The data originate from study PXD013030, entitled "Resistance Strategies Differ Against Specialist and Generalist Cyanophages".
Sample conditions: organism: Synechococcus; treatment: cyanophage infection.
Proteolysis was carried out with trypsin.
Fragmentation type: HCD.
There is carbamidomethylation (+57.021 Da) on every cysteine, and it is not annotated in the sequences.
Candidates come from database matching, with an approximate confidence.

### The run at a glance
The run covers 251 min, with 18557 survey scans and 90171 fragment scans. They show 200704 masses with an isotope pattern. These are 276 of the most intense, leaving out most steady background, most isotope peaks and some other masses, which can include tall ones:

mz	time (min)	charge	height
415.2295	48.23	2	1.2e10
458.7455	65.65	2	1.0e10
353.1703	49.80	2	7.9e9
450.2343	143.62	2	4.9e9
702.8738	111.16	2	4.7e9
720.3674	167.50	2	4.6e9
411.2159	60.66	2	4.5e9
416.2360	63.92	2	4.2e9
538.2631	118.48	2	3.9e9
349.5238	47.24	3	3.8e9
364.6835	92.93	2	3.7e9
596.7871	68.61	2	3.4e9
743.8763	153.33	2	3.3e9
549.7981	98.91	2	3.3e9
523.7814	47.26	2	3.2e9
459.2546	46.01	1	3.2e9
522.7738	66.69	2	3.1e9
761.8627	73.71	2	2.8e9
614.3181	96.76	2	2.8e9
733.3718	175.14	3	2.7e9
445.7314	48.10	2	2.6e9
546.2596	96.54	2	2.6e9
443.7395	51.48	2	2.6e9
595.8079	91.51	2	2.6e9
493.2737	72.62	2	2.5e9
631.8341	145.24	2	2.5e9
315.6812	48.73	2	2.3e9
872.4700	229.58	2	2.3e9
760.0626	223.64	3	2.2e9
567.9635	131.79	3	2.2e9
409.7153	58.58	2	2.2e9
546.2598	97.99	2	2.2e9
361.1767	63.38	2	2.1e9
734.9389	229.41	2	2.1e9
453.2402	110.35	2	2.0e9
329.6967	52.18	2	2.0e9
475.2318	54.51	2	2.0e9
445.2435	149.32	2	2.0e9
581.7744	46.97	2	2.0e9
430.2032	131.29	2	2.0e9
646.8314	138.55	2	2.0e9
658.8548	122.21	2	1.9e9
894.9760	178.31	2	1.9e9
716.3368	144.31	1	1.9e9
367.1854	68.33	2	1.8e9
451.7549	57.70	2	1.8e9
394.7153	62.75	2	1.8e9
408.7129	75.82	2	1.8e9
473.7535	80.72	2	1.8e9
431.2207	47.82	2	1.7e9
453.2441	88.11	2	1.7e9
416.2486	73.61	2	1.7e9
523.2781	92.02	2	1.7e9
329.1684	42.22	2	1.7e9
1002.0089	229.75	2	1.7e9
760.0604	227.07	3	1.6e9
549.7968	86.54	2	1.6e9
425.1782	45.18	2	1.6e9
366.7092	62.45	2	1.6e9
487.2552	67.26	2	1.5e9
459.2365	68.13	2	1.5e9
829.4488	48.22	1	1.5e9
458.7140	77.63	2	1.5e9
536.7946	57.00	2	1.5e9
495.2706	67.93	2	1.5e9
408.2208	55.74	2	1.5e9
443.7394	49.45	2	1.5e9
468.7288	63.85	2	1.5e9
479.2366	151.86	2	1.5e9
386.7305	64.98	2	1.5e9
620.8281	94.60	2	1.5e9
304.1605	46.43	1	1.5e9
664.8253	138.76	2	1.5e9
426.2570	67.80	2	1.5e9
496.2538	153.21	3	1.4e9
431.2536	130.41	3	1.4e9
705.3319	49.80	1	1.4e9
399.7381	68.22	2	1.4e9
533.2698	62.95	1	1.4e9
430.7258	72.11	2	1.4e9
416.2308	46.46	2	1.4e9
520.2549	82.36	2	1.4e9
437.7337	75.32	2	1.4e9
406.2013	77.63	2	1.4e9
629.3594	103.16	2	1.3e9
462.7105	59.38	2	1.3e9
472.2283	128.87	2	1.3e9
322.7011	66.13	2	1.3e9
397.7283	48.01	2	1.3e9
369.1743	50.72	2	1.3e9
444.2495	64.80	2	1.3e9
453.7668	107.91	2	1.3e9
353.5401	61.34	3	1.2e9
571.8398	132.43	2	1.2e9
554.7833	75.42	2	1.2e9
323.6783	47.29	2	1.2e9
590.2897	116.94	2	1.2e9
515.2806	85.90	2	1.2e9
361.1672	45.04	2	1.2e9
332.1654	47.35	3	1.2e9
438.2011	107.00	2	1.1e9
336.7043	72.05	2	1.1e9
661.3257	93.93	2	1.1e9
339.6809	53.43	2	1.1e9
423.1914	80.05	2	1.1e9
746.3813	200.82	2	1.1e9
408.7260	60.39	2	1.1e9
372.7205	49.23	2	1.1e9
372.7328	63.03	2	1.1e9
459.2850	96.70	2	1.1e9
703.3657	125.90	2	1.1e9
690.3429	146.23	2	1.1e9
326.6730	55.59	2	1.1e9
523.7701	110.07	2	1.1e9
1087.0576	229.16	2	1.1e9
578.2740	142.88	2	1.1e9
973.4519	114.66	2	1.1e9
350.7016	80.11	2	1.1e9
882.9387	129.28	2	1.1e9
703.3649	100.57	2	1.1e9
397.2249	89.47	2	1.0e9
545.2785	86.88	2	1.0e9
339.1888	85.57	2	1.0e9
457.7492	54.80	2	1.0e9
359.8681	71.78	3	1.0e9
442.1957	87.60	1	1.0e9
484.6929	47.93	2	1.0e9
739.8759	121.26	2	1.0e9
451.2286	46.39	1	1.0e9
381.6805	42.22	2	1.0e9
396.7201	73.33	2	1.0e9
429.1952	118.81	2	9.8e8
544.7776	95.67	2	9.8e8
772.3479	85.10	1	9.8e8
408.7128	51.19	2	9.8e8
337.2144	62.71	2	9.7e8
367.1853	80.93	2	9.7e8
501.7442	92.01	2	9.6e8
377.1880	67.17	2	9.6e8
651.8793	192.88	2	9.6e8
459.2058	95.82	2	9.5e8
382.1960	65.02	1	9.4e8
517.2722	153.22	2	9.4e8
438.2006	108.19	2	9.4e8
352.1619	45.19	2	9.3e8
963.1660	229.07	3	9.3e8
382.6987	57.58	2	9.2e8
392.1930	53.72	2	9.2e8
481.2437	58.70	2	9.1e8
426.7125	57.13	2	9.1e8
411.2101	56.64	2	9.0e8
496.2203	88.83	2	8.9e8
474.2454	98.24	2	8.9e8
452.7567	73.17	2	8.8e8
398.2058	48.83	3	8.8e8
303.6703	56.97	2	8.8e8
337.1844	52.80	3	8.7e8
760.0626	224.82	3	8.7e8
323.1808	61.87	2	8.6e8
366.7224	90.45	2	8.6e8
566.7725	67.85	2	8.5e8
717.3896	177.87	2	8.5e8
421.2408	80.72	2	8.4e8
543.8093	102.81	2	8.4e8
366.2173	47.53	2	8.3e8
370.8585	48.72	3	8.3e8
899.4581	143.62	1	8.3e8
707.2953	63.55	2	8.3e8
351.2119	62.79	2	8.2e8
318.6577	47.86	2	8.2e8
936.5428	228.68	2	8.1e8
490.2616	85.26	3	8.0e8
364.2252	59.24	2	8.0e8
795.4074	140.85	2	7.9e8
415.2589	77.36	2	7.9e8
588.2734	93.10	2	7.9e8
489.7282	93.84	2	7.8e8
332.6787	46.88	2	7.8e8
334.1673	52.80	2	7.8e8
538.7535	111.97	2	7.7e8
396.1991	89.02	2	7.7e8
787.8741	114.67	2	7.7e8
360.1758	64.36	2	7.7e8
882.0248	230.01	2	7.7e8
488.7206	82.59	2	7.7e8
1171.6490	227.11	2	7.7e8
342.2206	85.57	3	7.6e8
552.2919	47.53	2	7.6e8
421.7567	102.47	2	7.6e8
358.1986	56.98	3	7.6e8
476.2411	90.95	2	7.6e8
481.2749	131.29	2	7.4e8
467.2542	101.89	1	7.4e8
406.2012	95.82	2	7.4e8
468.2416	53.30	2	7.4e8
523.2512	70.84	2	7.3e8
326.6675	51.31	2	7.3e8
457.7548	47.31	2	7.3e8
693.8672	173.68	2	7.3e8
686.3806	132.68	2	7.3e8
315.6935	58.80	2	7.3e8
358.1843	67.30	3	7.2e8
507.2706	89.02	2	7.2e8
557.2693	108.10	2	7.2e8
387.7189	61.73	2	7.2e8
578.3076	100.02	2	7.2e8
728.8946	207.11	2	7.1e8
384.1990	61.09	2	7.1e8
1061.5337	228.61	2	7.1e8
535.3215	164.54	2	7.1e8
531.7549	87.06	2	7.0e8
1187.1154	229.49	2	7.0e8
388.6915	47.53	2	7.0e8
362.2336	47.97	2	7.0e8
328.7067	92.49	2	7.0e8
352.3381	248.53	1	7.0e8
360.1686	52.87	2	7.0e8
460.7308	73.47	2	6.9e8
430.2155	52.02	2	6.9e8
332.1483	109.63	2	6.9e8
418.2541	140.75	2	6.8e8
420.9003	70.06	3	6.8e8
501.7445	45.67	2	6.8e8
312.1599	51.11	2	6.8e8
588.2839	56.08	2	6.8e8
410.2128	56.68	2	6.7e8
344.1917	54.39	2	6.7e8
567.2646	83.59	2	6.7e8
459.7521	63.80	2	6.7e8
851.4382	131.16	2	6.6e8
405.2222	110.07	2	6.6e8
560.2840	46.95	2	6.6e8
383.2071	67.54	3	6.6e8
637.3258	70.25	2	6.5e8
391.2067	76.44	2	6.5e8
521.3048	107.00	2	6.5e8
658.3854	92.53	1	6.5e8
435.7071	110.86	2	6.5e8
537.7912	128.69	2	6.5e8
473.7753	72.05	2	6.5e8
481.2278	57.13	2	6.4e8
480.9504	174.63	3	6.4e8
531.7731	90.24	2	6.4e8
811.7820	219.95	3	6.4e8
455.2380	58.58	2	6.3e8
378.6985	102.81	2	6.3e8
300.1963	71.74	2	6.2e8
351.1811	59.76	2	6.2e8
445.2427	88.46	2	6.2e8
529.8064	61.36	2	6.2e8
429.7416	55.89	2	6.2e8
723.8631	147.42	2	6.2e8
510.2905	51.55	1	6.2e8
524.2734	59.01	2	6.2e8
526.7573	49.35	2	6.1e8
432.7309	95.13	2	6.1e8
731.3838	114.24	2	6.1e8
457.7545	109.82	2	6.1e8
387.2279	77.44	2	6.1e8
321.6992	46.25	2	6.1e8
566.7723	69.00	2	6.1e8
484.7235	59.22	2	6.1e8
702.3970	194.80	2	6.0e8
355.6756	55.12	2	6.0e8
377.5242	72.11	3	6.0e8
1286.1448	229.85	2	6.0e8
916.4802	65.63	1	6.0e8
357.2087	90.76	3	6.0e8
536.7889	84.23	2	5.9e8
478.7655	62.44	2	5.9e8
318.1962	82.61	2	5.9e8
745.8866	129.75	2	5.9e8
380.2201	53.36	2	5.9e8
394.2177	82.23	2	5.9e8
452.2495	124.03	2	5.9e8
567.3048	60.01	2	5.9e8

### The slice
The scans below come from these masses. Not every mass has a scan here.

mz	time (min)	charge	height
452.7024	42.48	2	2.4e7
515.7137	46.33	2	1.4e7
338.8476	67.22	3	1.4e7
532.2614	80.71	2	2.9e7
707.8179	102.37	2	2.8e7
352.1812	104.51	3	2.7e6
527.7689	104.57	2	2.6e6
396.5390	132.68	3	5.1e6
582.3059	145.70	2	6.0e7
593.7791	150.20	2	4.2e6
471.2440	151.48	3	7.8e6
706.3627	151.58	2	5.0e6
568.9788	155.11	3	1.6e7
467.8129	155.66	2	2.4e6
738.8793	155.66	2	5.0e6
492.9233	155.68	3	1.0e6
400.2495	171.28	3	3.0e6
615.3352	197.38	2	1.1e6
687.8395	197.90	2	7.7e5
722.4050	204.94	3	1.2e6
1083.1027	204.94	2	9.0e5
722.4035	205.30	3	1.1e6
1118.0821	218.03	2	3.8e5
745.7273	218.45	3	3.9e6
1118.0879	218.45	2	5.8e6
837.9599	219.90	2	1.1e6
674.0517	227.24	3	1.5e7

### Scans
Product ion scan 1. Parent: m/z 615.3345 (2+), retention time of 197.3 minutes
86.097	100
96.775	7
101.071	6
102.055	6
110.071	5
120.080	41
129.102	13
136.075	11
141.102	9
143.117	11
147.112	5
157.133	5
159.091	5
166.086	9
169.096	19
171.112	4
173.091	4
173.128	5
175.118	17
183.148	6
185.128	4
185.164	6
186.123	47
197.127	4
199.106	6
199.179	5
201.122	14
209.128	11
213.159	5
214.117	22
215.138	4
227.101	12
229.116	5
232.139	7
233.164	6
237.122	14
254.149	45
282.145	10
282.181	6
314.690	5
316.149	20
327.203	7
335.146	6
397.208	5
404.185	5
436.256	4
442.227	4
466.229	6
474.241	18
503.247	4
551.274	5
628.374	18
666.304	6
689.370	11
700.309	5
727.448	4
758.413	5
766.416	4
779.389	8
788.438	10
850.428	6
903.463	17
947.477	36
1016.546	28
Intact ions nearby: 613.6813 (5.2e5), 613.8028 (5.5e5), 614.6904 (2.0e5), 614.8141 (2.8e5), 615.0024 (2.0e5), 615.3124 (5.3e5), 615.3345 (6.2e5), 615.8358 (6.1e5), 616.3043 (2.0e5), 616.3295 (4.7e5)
Rank 1: NVLDVSQLWR
Confidence: high, 99%
Marked peaks: imm(L/I) = 86.10; imm(Q) = 101.07; imm(W) = 159.09; y1 = 175.12; a2 = 186.12; b2 = 214.12; b3 = 327.20; b4 = 442.23; y5 = 689.37; y6 = 788.44; y7 = 903.46; y8 = 1016.55

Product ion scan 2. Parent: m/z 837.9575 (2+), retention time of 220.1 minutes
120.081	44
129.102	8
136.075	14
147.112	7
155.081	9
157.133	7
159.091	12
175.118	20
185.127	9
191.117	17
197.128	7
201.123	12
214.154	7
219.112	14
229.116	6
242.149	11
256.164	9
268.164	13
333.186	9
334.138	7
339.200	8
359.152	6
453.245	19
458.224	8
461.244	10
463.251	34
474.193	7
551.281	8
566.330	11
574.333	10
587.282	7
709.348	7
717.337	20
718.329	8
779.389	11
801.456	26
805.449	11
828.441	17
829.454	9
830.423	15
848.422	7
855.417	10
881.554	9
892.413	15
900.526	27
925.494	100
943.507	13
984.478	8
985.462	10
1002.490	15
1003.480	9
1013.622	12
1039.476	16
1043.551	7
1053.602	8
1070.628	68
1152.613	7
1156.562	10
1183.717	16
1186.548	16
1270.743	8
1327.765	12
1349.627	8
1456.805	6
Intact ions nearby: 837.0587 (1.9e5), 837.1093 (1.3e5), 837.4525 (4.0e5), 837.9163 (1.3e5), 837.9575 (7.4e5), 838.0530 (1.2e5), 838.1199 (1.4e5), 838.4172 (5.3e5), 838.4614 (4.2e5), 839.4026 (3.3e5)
Rank 1: AFEGSIGLVNLLQASR
Confidence: high, 99%
Marked peaks: imm(F) = 120.08; y1 = 175.12; a2 = 191.12; b2 = 219.11; y3 = 333.19; internal FEG = 334.14; y4 = 461.24; b5-18 = 474.19; y5 = 574.33; b6-18 = 587.28; y7 = 801.46; precursor-17^2 = 829.45; y8 = 900.53; y10-17 = 1053.60; y10 = 1070.63; y11 = 1183.72; y12 = 1270.74; y13 = 1327.77; y14 = 1456.81

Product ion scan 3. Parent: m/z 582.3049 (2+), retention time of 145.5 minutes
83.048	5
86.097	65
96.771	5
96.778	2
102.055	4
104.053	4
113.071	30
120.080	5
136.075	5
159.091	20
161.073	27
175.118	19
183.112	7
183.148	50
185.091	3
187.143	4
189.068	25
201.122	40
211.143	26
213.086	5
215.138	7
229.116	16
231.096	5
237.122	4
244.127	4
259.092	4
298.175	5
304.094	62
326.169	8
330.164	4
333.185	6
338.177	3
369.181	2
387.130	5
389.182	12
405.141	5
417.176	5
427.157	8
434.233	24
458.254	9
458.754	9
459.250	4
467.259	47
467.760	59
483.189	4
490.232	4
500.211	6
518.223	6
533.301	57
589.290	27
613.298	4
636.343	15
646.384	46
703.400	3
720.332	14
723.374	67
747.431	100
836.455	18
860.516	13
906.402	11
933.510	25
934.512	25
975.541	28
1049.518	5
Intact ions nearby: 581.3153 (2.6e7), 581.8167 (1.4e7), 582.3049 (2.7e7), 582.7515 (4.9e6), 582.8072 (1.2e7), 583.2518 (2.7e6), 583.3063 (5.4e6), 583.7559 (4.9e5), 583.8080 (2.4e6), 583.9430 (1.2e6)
Rank 1: GMDITIVTSAR
Confidence: high, 99%
Marked peaks: imm(L/I) = 86.10; imm(M) = 104.05; a2 = 161.07; y1 = 175.12; internal VT-18 = 183.11; internal IT-28 = 187.14; b2 = 189.07; internal VT = 201.12; internal IT = 215.14; internal DI = 229.12; b3 = 304.09; internal DIT = 330.16; y3 = 333.19; a4 = 389.18; b4 = 417.18; y4 = 434.23; a5 = 490.23; b5-18 = 500.21; b5 = 518.22; y5 = 533.30; b6-18 = 613.30; y6 = 646.38; y7 = 747.43; y8 = 860.52; y9 = 975.54

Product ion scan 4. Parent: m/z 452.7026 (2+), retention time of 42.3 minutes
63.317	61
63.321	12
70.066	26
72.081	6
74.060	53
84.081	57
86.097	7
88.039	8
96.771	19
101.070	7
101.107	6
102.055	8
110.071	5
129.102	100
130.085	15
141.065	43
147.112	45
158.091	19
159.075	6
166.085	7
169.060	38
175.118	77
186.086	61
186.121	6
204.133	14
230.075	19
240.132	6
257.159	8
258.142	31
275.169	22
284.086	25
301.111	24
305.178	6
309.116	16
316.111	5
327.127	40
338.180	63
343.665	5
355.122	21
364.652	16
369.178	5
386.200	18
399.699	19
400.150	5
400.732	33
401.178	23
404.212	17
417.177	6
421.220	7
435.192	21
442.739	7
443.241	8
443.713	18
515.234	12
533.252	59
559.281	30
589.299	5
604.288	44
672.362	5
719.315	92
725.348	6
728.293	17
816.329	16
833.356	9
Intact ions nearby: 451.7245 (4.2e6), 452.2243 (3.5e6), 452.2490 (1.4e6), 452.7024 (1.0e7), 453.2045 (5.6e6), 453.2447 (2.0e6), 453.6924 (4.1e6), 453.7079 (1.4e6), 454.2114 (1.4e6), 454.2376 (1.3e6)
Rank 1: unassigned

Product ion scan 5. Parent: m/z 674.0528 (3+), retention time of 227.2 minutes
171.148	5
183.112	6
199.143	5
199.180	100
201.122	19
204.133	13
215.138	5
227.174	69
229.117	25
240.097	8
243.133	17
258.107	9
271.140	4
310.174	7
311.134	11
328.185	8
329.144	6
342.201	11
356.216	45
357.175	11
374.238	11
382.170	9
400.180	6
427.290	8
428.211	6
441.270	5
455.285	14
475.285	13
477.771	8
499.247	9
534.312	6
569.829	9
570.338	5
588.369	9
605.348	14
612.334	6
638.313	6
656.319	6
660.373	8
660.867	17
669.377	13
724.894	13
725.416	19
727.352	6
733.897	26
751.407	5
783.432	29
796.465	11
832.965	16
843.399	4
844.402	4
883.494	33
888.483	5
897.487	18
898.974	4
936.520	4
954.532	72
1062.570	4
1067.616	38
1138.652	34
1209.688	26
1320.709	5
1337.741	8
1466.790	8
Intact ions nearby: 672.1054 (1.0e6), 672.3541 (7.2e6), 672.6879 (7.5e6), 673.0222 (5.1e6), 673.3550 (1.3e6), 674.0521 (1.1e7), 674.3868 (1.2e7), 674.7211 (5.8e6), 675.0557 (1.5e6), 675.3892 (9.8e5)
Rank 1: ILEVVEQAAIASAHLTGLGK
Confidence: high, 99%
Marked peaks: internal VV-28 = 171.15; internal VV = 199.14; a2 = 199.18; internal EV-28 = 201.12; y2 = 204.13; internal LT = 215.14; b2 = 227.17; internal EV = 229.12; internal EQ-18 = 240.10; internal LE = 243.13; internal EQ = 258.11; internal QAA = 271.14; internal EVV-18 = 310.17; internal EQA-18 = 311.13; internal EVV = 328.19; internal EQA = 329.14; internal LEV = 342.20; b3 = 356.22; internal VEQ = 357.18; y4 = 374.24; internal EQAA = 400.18; a4 = 427.29; internal VEQA = 428.21; internal LEVV = 441.27; b4 = 455.29; y5 = 475.29; y10^2 = 477.77; y11^2 = 534.31; y12^2 = 569.83; y6 = 588.37; y13^2 = 605.35; y14-18^2 = 660.37; y14-17^2 = 660.87; y14^2 = 669.38; y15-18^2 = 724.89; y15^2 = 733.90; y16^2 = 783.43; y8 = 796.47; y17^2 = 832.97; y9 = 883.49; y18-18^2 = 888.48; y18^2 = 897.49; y10 = 954.53; y11 = 1067.62; y12 = 1138.65; y13 = 1209.69; y14-17 = 1320.71; y14 = 1337.74; y15 = 1466.79

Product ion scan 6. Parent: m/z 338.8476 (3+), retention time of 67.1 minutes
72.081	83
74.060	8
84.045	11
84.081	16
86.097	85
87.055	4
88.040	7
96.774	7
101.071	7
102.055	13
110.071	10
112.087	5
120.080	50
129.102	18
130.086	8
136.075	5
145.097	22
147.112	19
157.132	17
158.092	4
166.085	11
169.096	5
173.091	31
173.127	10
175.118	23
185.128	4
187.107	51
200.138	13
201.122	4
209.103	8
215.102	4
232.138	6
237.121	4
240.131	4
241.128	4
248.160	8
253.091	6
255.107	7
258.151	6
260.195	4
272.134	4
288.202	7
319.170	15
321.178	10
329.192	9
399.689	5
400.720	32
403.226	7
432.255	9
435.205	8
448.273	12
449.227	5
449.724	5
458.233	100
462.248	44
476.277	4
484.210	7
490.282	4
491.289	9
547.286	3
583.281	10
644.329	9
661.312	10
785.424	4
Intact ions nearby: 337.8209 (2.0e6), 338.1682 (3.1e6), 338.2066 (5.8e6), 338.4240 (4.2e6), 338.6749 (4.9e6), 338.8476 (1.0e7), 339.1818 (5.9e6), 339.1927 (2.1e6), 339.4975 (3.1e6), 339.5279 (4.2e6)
Rank 1: VDRPDLSGR
Confidence: high, 99%
Marked peaks: imm(V) = 72.08; imm(L/I) = 86.10; imm(D) = 88.04; imm(R-17) = 112.09; y1-17 = 158.09; internal LS-28 = 173.13; y1 = 175.12; a2 = 187.11; internal LS = 201.12; b2 = 215.10; y2 = 232.14; internal DR = 272.13; y3 = 319.17; y7^2 = 400.72; y4 = 432.26; y8-18^2 = 449.23; y8-17^2 = 449.72; y8^2 = 458.23; internal DRPD = 484.21; y5 = 547.29; b5 = 583.28; y6 = 644.33

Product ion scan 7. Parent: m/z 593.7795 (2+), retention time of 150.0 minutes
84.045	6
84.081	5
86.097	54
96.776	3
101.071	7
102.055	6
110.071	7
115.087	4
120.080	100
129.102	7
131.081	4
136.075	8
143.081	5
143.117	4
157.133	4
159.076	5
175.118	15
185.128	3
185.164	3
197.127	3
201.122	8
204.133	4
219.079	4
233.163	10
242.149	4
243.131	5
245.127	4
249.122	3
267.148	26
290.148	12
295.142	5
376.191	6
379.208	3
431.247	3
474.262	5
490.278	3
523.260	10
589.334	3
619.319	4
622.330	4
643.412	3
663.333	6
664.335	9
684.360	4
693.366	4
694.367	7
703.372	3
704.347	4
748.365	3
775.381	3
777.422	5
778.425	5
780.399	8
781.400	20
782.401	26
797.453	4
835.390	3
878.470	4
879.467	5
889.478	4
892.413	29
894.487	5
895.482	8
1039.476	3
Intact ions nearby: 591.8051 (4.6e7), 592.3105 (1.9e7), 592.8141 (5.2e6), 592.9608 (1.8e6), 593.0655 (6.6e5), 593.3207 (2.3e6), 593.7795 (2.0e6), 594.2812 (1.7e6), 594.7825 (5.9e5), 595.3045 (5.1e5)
Rank 1: FFGSEEAMIR
Confidence: high, 99%
Marked peaks: imm(E-18) = 84.05; imm(L/I) = 86.10; imm(E) = 102.06; imm(F) = 120.08; y1 = 175.12; a2 = 267.15; b2 = 295.14; y4 = 490.28; y5 = 619.32; y6 = 748.37; y7 = 835.39; y8 = 892.41; y9 = 1039.48

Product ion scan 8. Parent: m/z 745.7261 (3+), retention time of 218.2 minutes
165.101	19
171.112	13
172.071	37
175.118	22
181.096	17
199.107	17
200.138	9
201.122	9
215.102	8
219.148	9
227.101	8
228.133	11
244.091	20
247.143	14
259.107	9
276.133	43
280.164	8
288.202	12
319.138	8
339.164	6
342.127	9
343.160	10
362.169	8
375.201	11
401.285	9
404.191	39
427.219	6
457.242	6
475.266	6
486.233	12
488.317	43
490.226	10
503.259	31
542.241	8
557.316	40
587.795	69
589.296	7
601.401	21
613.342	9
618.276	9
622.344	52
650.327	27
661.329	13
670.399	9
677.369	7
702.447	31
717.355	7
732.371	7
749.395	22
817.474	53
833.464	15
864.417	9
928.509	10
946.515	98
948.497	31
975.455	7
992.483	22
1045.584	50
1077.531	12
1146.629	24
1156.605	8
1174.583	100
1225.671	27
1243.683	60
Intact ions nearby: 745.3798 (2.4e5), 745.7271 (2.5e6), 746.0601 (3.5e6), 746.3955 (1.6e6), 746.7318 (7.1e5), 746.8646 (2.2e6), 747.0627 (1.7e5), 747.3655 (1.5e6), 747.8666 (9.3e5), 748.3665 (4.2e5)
Rank 1: FQQVFVDQPTVEDTISILR
Confidence: high, 99%
Marked peaks: internal PT-28 = 171.11; y1 = 175.12; internal PT-18 = 181.10; internal PT = 199.11; internal QV-28 = 200.14; internal TV = 201.12; internal VD = 215.10; internal VF-28 = 219.15; internal QV = 228.13; internal DQ = 244.09; internal VF = 247.14; b2-17 = 259.11; b2 = 276.13; y2 = 288.20; internal VDQ = 343.16; internal FVD = 362.17; internal QVF = 375.20; y3 = 401.29; b3 = 404.19; internal PTVE = 427.22; a4 = 475.27; b4-17 = 486.23; y4 = 488.32; internal FVDQ = 490.23; b4 = 503.26; internal PTVED = 542.24; y5 = 601.40; y11-18^2 = 613.34; y11^2 = 622.34; b5 = 650.33; y12-18^2 = 677.37; y6 = 702.45; b6-17 = 732.37; b6 = 749.40; y7 = 817.47; b7 = 864.42; y8-18 = 928.51; y8 = 946.52; b8-17 = 975.46; b8 = 992.48; y9 = 1045.58; y10 = 1146.63; y11-18 = 1225.67; y11 = 1243.68

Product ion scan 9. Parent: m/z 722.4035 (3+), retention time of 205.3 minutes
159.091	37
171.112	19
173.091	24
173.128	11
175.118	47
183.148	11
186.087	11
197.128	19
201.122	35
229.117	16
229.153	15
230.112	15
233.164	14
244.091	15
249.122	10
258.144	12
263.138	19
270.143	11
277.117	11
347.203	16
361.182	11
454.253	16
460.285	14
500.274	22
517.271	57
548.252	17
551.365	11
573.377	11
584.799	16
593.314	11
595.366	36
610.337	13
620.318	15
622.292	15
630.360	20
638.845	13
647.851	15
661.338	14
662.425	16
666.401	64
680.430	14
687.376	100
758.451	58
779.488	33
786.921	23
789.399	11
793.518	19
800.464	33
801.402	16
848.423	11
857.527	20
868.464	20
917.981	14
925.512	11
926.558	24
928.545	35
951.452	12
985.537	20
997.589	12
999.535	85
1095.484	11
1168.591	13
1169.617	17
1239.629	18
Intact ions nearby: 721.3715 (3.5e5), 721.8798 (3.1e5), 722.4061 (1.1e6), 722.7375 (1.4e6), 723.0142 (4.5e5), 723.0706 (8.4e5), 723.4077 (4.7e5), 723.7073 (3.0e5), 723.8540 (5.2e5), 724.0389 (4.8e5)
Rank 1: VPVIATVIGEGGSGGALGIGVADR
Confidence: fairly high, 90%
Marked peaks: y1 = 175.12; internal GGA = 186.09; b2 = 197.13; internal GEG = 244.09; y3 = 361.18; y5 = 517.27; y14-18^2 = 584.80; y6 = 630.36; b7-18 = 662.43; b7 = 680.43; y7 = 687.38; b8 = 793.52; y8 = 800.46; y11 = 985.54

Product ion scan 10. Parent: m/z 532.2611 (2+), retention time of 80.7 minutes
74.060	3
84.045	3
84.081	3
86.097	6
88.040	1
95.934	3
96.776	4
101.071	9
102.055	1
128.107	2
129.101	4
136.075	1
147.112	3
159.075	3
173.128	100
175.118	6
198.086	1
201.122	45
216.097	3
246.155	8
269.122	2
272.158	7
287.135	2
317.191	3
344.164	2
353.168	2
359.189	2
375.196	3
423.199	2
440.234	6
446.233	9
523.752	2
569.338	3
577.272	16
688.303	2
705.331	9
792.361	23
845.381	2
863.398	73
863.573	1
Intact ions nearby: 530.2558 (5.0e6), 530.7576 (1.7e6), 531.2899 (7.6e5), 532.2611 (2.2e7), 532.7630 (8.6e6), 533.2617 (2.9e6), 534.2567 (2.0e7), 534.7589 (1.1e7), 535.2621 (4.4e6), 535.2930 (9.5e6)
Rank 1: TVASQMAEAR
Confidence: high, 99%
Marked peaks: a1 = 74.06; imm(E-18) = 84.05; imm(Q) = 101.07; imm(E) = 102.06; internal AS = 159.08; a2 = 173.13; y1 = 175.12; internal SQ-18 = 198.09; b2 = 201.12; internal SQ = 216.10; y2 = 246.16; internal ASQ-18 = 269.12; b3 = 272.16; internal ASQ = 287.14; y6-18^2 = 344.16; y6^2 = 353.17; b4 = 359.19; y3 = 375.20; y8-18^2 = 423.20; y4 = 446.23; precursor-17^2 = 523.75; y5 = 577.27; y6-17 = 688.30; y6 = 705.33; y7 = 792.36; y8-18 = 845.38; y8 = 863.40

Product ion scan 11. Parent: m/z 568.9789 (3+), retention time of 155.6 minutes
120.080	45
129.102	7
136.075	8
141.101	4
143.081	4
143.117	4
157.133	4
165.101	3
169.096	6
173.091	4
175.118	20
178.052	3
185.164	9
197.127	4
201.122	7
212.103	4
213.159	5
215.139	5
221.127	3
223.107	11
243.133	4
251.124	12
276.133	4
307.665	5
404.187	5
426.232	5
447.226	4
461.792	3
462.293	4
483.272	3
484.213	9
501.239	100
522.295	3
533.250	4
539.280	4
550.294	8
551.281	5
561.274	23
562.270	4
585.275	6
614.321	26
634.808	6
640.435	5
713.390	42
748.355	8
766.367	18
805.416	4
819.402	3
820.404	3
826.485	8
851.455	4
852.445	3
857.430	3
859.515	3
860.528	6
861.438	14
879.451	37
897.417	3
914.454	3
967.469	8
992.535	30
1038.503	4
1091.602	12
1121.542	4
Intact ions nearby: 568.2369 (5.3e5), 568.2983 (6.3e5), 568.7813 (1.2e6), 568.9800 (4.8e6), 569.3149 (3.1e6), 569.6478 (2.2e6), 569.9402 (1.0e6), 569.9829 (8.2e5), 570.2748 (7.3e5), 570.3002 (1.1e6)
Rank 1: unassigned

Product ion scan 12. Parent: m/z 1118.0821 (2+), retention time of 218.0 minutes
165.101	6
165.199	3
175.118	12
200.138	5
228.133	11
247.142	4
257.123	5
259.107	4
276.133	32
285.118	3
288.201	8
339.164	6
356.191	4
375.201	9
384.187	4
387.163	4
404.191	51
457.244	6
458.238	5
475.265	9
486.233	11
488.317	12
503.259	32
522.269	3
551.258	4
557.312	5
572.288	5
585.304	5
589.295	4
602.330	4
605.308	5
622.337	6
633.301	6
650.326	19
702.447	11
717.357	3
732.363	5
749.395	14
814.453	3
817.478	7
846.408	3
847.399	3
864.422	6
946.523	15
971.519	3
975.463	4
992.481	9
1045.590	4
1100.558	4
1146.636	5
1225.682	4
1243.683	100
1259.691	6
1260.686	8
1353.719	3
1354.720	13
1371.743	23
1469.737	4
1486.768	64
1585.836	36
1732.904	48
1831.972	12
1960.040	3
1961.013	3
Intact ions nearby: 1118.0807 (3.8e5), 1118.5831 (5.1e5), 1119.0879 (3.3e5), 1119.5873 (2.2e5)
The same neutral mass as scan 8, at another charge and at about the same time. Shared peaks include that scan's y2, y4, y6, y7, y8, y9, y10 and y11.
Rank 1: FQQVFVDQPTVEDTISILR
Confidence: high, 99%
Marked peaks: y1 = 175.12; internal QV-28 = 200.14; internal QV = 228.13; internal VF = 247.14; internal QQ = 257.12; b2-17 = 259.11; b2 = 276.13; y2 = 288.20; internal QQV = 356.19; internal QVF = 375.20; b3-17 = 387.16; b3 = 404.19; a4 = 475.27; b4-17 = 486.23; y4 = 488.32; b4 = 503.26; b5-17 = 633.30; b5 = 650.33; y6 = 702.45; b6-17 = 732.36; b6 = 749.40; y7 = 817.48; b7-18 = 846.41; b7-17 = 847.40; b7 = 864.42; y8 = 946.52; y17-18^2 = 971.52; b8 = 992.48; y9 = 1045.59; y10 = 1146.64; y11-18 = 1225.68; y11 = 1243.68; y12-18 = 1353.72; y12-17 = 1354.72; y12 = 1371.74; y13-17 = 1469.74; y13 = 1486.77; y14 = 1585.84; y15 = 1732.90; y16 = 1831.97; y17 = 1960.04

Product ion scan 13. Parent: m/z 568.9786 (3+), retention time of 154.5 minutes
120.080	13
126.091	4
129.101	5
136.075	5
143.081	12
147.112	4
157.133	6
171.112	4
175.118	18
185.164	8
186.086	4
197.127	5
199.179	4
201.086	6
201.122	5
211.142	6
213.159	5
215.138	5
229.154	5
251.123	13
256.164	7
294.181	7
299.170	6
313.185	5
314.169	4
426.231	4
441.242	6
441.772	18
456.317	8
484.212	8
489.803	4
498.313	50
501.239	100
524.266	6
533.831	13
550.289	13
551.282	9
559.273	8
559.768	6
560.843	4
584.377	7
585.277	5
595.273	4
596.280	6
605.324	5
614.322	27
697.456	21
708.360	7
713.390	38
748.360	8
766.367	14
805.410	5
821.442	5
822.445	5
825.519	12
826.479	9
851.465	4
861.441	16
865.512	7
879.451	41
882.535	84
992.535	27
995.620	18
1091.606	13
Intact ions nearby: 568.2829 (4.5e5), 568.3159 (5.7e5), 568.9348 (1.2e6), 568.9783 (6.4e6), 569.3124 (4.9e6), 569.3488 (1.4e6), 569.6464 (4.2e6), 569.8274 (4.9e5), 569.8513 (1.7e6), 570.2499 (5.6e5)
Rank 1: no reliable match

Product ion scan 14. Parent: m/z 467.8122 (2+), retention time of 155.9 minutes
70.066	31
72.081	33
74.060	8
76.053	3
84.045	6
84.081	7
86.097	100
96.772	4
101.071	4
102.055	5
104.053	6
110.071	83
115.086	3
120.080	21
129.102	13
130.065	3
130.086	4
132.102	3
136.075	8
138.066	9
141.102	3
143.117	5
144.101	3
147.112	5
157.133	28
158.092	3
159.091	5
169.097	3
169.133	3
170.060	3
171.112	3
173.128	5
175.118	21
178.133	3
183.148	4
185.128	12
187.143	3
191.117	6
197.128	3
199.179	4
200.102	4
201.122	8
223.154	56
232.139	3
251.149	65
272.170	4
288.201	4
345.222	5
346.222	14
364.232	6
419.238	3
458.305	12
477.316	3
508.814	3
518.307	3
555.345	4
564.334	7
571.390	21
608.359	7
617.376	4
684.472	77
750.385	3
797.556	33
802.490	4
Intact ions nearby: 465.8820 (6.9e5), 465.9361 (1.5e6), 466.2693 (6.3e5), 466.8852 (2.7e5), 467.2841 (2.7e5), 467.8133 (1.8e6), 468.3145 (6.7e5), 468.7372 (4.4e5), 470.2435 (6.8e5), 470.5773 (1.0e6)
Rank 1: HLLLGLIR
Confidence: high, 99%
Marked peaks: imm(L/I) = 86.10; imm(H) = 110.07; internal LG-28 = 143.12; y1-17 = 158.09; internal LG = 171.11; y1 = 175.12; a2 = 223.15; b2 = 251.15; y2 = 288.20; b3-18 = 346.22; b3 = 364.23; y4 = 458.31; b4 = 477.32; y5 = 571.39; y6 = 684.47; y7 = 797.56

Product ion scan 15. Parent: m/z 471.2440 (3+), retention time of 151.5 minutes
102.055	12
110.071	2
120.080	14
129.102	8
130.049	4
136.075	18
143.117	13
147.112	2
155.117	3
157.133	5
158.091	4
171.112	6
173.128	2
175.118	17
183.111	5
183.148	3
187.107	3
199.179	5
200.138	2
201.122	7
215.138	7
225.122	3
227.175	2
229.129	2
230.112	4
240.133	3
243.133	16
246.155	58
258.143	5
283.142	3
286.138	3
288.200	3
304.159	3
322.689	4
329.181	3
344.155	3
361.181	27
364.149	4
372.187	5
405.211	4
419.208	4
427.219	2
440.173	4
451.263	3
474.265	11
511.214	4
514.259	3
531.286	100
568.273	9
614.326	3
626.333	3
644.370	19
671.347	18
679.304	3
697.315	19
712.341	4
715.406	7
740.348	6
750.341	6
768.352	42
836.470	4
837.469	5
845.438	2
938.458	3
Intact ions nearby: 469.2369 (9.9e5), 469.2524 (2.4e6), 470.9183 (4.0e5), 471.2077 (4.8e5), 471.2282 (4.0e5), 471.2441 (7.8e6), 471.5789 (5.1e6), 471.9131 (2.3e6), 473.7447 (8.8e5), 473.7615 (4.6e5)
Rank 1: KEFYEALGLDAR
Confidence: high, 99%
Marked peaks: imm(E) = 102.06; imm(F) = 120.08; imm(Y) = 136.08; internal LG-28 = 143.12; y1-17 = 158.09; internal LG = 171.11; y1 = 175.12; y2-17 = 229.13; b2-18 = 240.13; y2 = 246.16; b2 = 258.14; internal GLD = 286.14; y6^2 = 322.69; y3-17 = 344.16; y3 = 361.18; internal YEA = 364.15; b3 = 405.21; y4 = 474.27; internal FYEA = 511.21; y5-17 = 514.26; y5 = 531.29; b4 = 568.27; y6 = 644.37; b5-18 = 679.30; b5 = 697.32; y7 = 715.41; b6-18 = 750.34; b6 = 768.35; b8 = 938.46

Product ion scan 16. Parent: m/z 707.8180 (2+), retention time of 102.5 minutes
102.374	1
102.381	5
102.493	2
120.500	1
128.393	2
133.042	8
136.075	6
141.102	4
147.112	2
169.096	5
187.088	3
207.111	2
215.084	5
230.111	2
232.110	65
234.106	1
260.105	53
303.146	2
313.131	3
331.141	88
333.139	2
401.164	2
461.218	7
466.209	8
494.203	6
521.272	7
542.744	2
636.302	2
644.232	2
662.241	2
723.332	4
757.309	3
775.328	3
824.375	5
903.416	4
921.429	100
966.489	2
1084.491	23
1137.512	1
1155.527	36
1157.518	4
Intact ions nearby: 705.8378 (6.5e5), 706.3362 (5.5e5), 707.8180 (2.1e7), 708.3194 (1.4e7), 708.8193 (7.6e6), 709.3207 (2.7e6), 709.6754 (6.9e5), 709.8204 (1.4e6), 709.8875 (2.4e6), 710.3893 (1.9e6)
Rank 1: CVAYPTSDCTIK
Confidence: high, 99%
Marked peaks: a1 = 133.04; imm(Y) = 136.08; y1 = 147.11; a2 = 232.11; b2 = 260.11; a3 = 303.15; b3-18 = 313.13; b3 = 331.14; internal PTSD = 401.16; y8^2 = 461.22; a4 = 466.21; b4 = 494.20; y4 = 521.27; y9^2 = 542.74; y5 = 636.30; internal PTSDCT = 662.24; y6 = 723.33; y7 = 824.38; y8-18 = 903.42; y8 = 921.43; y9 = 1084.49; y10-18 = 1137.51; y10 = 1155.53

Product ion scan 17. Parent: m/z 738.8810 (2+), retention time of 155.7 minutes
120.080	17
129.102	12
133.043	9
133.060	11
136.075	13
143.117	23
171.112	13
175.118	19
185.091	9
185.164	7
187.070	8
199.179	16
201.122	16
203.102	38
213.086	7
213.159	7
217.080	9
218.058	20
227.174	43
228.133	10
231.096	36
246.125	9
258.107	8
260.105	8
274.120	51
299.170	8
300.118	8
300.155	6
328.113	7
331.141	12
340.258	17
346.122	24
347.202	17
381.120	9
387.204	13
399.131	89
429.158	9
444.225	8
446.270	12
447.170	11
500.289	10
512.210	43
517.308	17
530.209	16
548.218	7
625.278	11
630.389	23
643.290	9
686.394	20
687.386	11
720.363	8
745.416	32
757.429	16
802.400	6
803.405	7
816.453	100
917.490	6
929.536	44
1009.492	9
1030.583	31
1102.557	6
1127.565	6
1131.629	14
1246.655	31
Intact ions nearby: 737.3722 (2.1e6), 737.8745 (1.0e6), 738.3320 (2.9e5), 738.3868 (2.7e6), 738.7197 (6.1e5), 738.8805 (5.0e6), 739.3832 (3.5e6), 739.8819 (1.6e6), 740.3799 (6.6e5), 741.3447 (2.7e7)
Rank 1: TEDTTIADLAVATR
Confidence: high, 99%
Marked peaks: internal AV-28 = 143.12; internal AV = 171.11; y1 = 175.12; internal AD = 187.07; a2 = 203.10; b2-18 = 213.09; internal DT = 217.08; b2 = 231.10; internal IAD = 300.16; b3-18 = 328.11; b3 = 346.12; y3 = 347.20; b4-18 = 429.16; y4 = 446.27; b4 = 447.17; y5 = 517.31; b5-18 = 530.21; b5 = 548.22; y6 = 630.39; b6-18 = 643.29; y7 = 745.42; y8 = 816.45; y9 = 929.54; y10 = 1030.58; y11 = 1131.63; y12 = 1246.66

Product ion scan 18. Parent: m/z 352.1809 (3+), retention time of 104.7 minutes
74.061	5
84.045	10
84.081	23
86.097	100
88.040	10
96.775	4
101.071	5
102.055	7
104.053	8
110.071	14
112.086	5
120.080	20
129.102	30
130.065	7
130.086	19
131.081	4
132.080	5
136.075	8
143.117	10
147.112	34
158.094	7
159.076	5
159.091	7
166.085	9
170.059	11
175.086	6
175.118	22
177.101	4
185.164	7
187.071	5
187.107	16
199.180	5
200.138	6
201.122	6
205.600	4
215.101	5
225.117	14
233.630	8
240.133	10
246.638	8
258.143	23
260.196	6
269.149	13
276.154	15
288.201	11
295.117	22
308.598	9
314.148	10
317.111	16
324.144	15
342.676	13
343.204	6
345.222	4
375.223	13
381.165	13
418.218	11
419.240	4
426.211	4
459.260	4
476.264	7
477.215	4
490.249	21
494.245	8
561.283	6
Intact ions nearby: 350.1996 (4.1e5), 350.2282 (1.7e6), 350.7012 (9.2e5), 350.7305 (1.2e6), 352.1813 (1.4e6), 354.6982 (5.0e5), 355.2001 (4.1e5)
Rank 1: WHGLADVEK
Confidence: high, 99%
Marked peaks: y1^2 = 74.06; imm(E-18) = 84.05; imm(K-17) = 84.08; imm(L/I) = 86.10; imm(D) = 88.04; imm(E) = 102.06; imm(H) = 110.07; y1-18 = 129.10; y1-17 = 130.09; y1 = 147.11; imm(W) = 159.09; y2-18 = 258.14; y2 = 276.15; b2 = 324.14; y3 = 375.22; b3 = 381.17; y8-17^2 = 426.21; y4 = 490.25; b4 = 494.25; y5 = 561.28

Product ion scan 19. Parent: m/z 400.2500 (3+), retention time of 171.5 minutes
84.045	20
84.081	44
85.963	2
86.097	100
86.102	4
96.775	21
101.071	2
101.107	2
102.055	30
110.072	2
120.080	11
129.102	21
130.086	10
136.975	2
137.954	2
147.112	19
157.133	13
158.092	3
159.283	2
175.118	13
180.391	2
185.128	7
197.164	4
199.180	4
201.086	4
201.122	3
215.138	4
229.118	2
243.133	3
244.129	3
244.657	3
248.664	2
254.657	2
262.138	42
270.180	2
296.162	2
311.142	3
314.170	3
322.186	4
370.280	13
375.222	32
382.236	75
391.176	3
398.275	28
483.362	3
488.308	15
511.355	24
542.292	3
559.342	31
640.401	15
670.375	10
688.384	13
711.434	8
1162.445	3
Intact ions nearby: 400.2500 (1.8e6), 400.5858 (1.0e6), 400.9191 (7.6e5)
Rank 1: KIGVLEALIDK
Confidence: high, 99%
Marked peaks: imm(E-18) = 84.05; imm(K-17) = 84.08; imm(L/I) = 86.10; a1 = 101.11; imm(E) = 102.06; y1-18 = 129.10; y1-17 = 130.09; y1 = 147.11; internal AL-28 = 157.13; internal AL = 185.13; internal EA = 201.09; internal ID-28 = 201.12; internal LE-28 = 215.14; internal ID = 229.12; internal LE = 243.13; y2-18 = 244.13; y4^2 = 244.66; y2 = 262.14; internal IGV = 270.18; internal LEA-18 = 296.16; internal LEA = 314.17; a4 = 370.28; y3 = 375.22; b4 = 398.28; a5 = 483.36; y4 = 488.31; b5 = 511.36; y5 = 559.34; b6 = 640.40; y6-18 = 670.38; y6 = 688.38; b7 = 711.43

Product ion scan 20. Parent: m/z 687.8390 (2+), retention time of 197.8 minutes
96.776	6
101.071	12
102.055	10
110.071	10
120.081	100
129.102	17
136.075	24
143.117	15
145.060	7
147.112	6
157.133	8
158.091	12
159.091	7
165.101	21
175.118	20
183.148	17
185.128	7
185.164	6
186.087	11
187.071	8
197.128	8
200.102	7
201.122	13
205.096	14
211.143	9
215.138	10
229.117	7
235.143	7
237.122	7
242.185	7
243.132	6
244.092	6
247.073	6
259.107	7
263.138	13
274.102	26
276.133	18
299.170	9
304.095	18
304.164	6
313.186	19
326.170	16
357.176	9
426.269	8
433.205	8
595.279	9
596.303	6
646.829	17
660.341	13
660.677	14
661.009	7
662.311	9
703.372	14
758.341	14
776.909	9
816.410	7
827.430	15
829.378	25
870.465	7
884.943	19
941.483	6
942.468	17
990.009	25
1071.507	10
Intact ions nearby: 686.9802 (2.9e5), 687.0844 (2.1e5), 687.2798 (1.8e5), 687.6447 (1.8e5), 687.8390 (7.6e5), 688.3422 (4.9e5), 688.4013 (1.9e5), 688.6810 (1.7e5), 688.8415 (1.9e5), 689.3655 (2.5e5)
Rank 1: FGVEIAYSFEGR
Confidence: fairly high, 95%
Marked peaks: imm(E) = 102.06; imm(F) = 120.08; imm(Y) = 136.08; y1-17 = 158.09; y1 = 175.12; b2 = 205.10; b3 = 304.16; b4 = 433.21; y5 = 595.28; y6 = 758.34; y7 = 829.38; y8 = 942.47; y9 = 1071.51

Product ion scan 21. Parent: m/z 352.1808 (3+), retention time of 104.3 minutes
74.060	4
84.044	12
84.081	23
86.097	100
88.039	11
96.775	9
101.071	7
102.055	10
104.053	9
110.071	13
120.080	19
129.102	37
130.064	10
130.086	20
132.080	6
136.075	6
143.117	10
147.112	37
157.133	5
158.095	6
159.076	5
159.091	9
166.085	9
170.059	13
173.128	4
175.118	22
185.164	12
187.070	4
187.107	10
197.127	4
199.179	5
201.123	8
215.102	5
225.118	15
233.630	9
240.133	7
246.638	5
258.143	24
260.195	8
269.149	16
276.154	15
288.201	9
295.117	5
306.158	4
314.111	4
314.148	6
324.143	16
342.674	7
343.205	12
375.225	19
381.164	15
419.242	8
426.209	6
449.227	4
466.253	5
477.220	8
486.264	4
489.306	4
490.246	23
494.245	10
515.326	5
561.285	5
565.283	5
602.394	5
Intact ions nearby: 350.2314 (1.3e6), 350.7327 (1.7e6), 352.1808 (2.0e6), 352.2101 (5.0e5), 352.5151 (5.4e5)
The same precursor as scan 18 and at about the same time. Shared peaks include that scan's b3, b4, y1, y1^2, y2, y3, y4 and y5.
Rank 1: WHGLADVEK
Confidence: high, 99%
Marked peaks: y1^2 = 74.06; imm(E-18) = 84.04; imm(K-17) = 84.08; imm(L/I) = 86.10; imm(D) = 88.04; imm(E) = 102.06; imm(H) = 110.07; y1-18 = 129.10; y1-17 = 130.09; y1 = 147.11; internal AD-28 = 159.08; imm(W) = 159.09; internal AD = 187.07; internal DV-28 = 187.11; internal DV = 215.10; y2-18 = 258.14; y2 = 276.15; b2 = 324.14; y3 = 375.23; b3 = 381.16; y8-17^2 = 426.21; a4 = 466.25; y4 = 490.25; b4 = 494.25; y5 = 561.29; b5 = 565.28

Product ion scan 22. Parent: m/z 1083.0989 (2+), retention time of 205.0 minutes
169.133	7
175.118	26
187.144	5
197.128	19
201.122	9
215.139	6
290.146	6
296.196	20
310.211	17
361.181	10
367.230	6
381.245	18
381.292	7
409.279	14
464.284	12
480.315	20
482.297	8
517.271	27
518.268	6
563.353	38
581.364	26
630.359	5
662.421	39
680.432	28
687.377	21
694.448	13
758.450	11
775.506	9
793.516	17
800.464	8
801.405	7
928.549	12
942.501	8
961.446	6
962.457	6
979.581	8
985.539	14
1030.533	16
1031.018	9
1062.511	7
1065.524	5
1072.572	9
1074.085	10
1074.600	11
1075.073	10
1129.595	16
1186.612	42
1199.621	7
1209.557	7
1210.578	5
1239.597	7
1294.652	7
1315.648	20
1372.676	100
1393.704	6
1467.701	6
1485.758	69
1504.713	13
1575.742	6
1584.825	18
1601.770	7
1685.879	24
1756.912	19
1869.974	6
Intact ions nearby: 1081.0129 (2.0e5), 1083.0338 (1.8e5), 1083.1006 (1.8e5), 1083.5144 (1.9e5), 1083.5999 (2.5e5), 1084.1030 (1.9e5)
Same neutral mass as scan 9, in a different charge state and at about the same time. Shared peaks include scan 9's b8, y1, y3, y5, y6, y7, y8 and y11.
Rank 1: VPVIATVIGEGGSGGALGIGVADR
Confidence: high, 99%
Marked peaks: a2 = 169.13; y1 = 175.12; b2 = 197.13; internal TV = 201.12; y2 = 290.15; b3 = 296.20; internal PVI = 310.21; y3 = 361.18; internal PVIA = 381.25; b4 = 409.28; b5 = 480.32; internal PVIAT = 482.30; y5 = 517.27; b6-18 = 563.35; b6 = 581.36; y6 = 630.36; b7-18 = 662.42; b7 = 680.43; y7 = 687.38; b8-18 = 775.51; b8 = 793.52; y8 = 800.46; b10 = 979.58; y11 = 985.54; y12 = 1072.57; precursor-18^2 = 1074.09; y13 = 1129.60; y14 = 1186.61; y15 = 1315.65; y16 = 1372.68; y17 = 1485.76; y18 = 1584.83; y19 = 1685.88; y20 = 1756.91

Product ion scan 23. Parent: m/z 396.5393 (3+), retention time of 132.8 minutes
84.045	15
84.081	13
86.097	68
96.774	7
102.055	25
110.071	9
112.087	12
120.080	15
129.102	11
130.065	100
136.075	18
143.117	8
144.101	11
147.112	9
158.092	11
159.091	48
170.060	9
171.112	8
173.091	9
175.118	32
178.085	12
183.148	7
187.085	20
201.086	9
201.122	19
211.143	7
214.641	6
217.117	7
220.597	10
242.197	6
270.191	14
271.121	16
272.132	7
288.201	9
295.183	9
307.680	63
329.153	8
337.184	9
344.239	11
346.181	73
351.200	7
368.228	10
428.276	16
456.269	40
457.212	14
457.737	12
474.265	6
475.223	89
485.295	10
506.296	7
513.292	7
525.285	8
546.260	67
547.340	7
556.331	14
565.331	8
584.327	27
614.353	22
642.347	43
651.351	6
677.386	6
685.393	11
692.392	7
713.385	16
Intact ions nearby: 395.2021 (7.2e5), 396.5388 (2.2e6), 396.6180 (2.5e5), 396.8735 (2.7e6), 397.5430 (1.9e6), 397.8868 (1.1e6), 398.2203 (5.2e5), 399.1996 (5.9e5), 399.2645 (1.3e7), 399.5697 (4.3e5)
Rank 1: RLWWAEGNR
Confidence: high, 99%
Marked peaks: imm(E-18) = 84.05; imm(L/I) = 86.10; imm(E) = 102.06; imm(R-17) = 112.09; y1-17 = 158.09; imm(W) = 159.09; internal AE-28 = 173.09; y1 = 175.12; internal AE = 201.09; a2 = 242.20; b2 = 270.19; y2-17 = 272.13; y3-17 = 329.15; y3 = 346.18; a3 = 428.28; b3 = 456.27; y4-18 = 457.21; y4 = 475.22; y5 = 546.26; a4 = 614.35; b4 = 642.35; a5 = 685.39; b5 = 713.39

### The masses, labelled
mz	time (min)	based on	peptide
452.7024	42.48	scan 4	not assigned
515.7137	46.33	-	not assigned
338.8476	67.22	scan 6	VDRPDLSGR
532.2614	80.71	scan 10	TVASQMAEAR
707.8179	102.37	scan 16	CVAYPTSDCTIK
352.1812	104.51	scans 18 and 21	WHGLADVEK
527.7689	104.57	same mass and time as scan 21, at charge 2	WHGLADVEK
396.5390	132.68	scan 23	RLWWAEGNR
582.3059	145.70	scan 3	GMDITIVTSAR
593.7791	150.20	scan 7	FFGSEEAMIR
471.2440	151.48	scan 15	KEFYEALGLDAR
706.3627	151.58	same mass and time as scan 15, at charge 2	KEFYEALGLDAR
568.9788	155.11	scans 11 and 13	not assigned
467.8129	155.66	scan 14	HLLLGLIR
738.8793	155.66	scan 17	TEDTTIADLAVATR
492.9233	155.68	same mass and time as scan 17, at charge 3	TEDTTIADLAVATR
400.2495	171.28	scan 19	KIGVLEALIDK
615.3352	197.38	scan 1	NVLDVSQLWR
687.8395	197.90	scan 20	FGVEIAYSFEGR
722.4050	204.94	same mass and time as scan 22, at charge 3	VPVIATVIGEGGSGGALGIGVADR
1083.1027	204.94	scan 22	VPVIATVIGEGGSGGALGIGVADR
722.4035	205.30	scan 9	VPVIATVIGEGGSGGALGIGVADR
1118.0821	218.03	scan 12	FQQVFVDQPTVEDTISILR
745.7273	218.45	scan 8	FQQVFVDQPTVEDTISILR
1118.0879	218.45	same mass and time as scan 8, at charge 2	FQQVFVDQPTVEDTISILR
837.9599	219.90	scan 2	AFEGSIGLVNLLQASR
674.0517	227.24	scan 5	ILEVVEQAAIASAHLTGLGK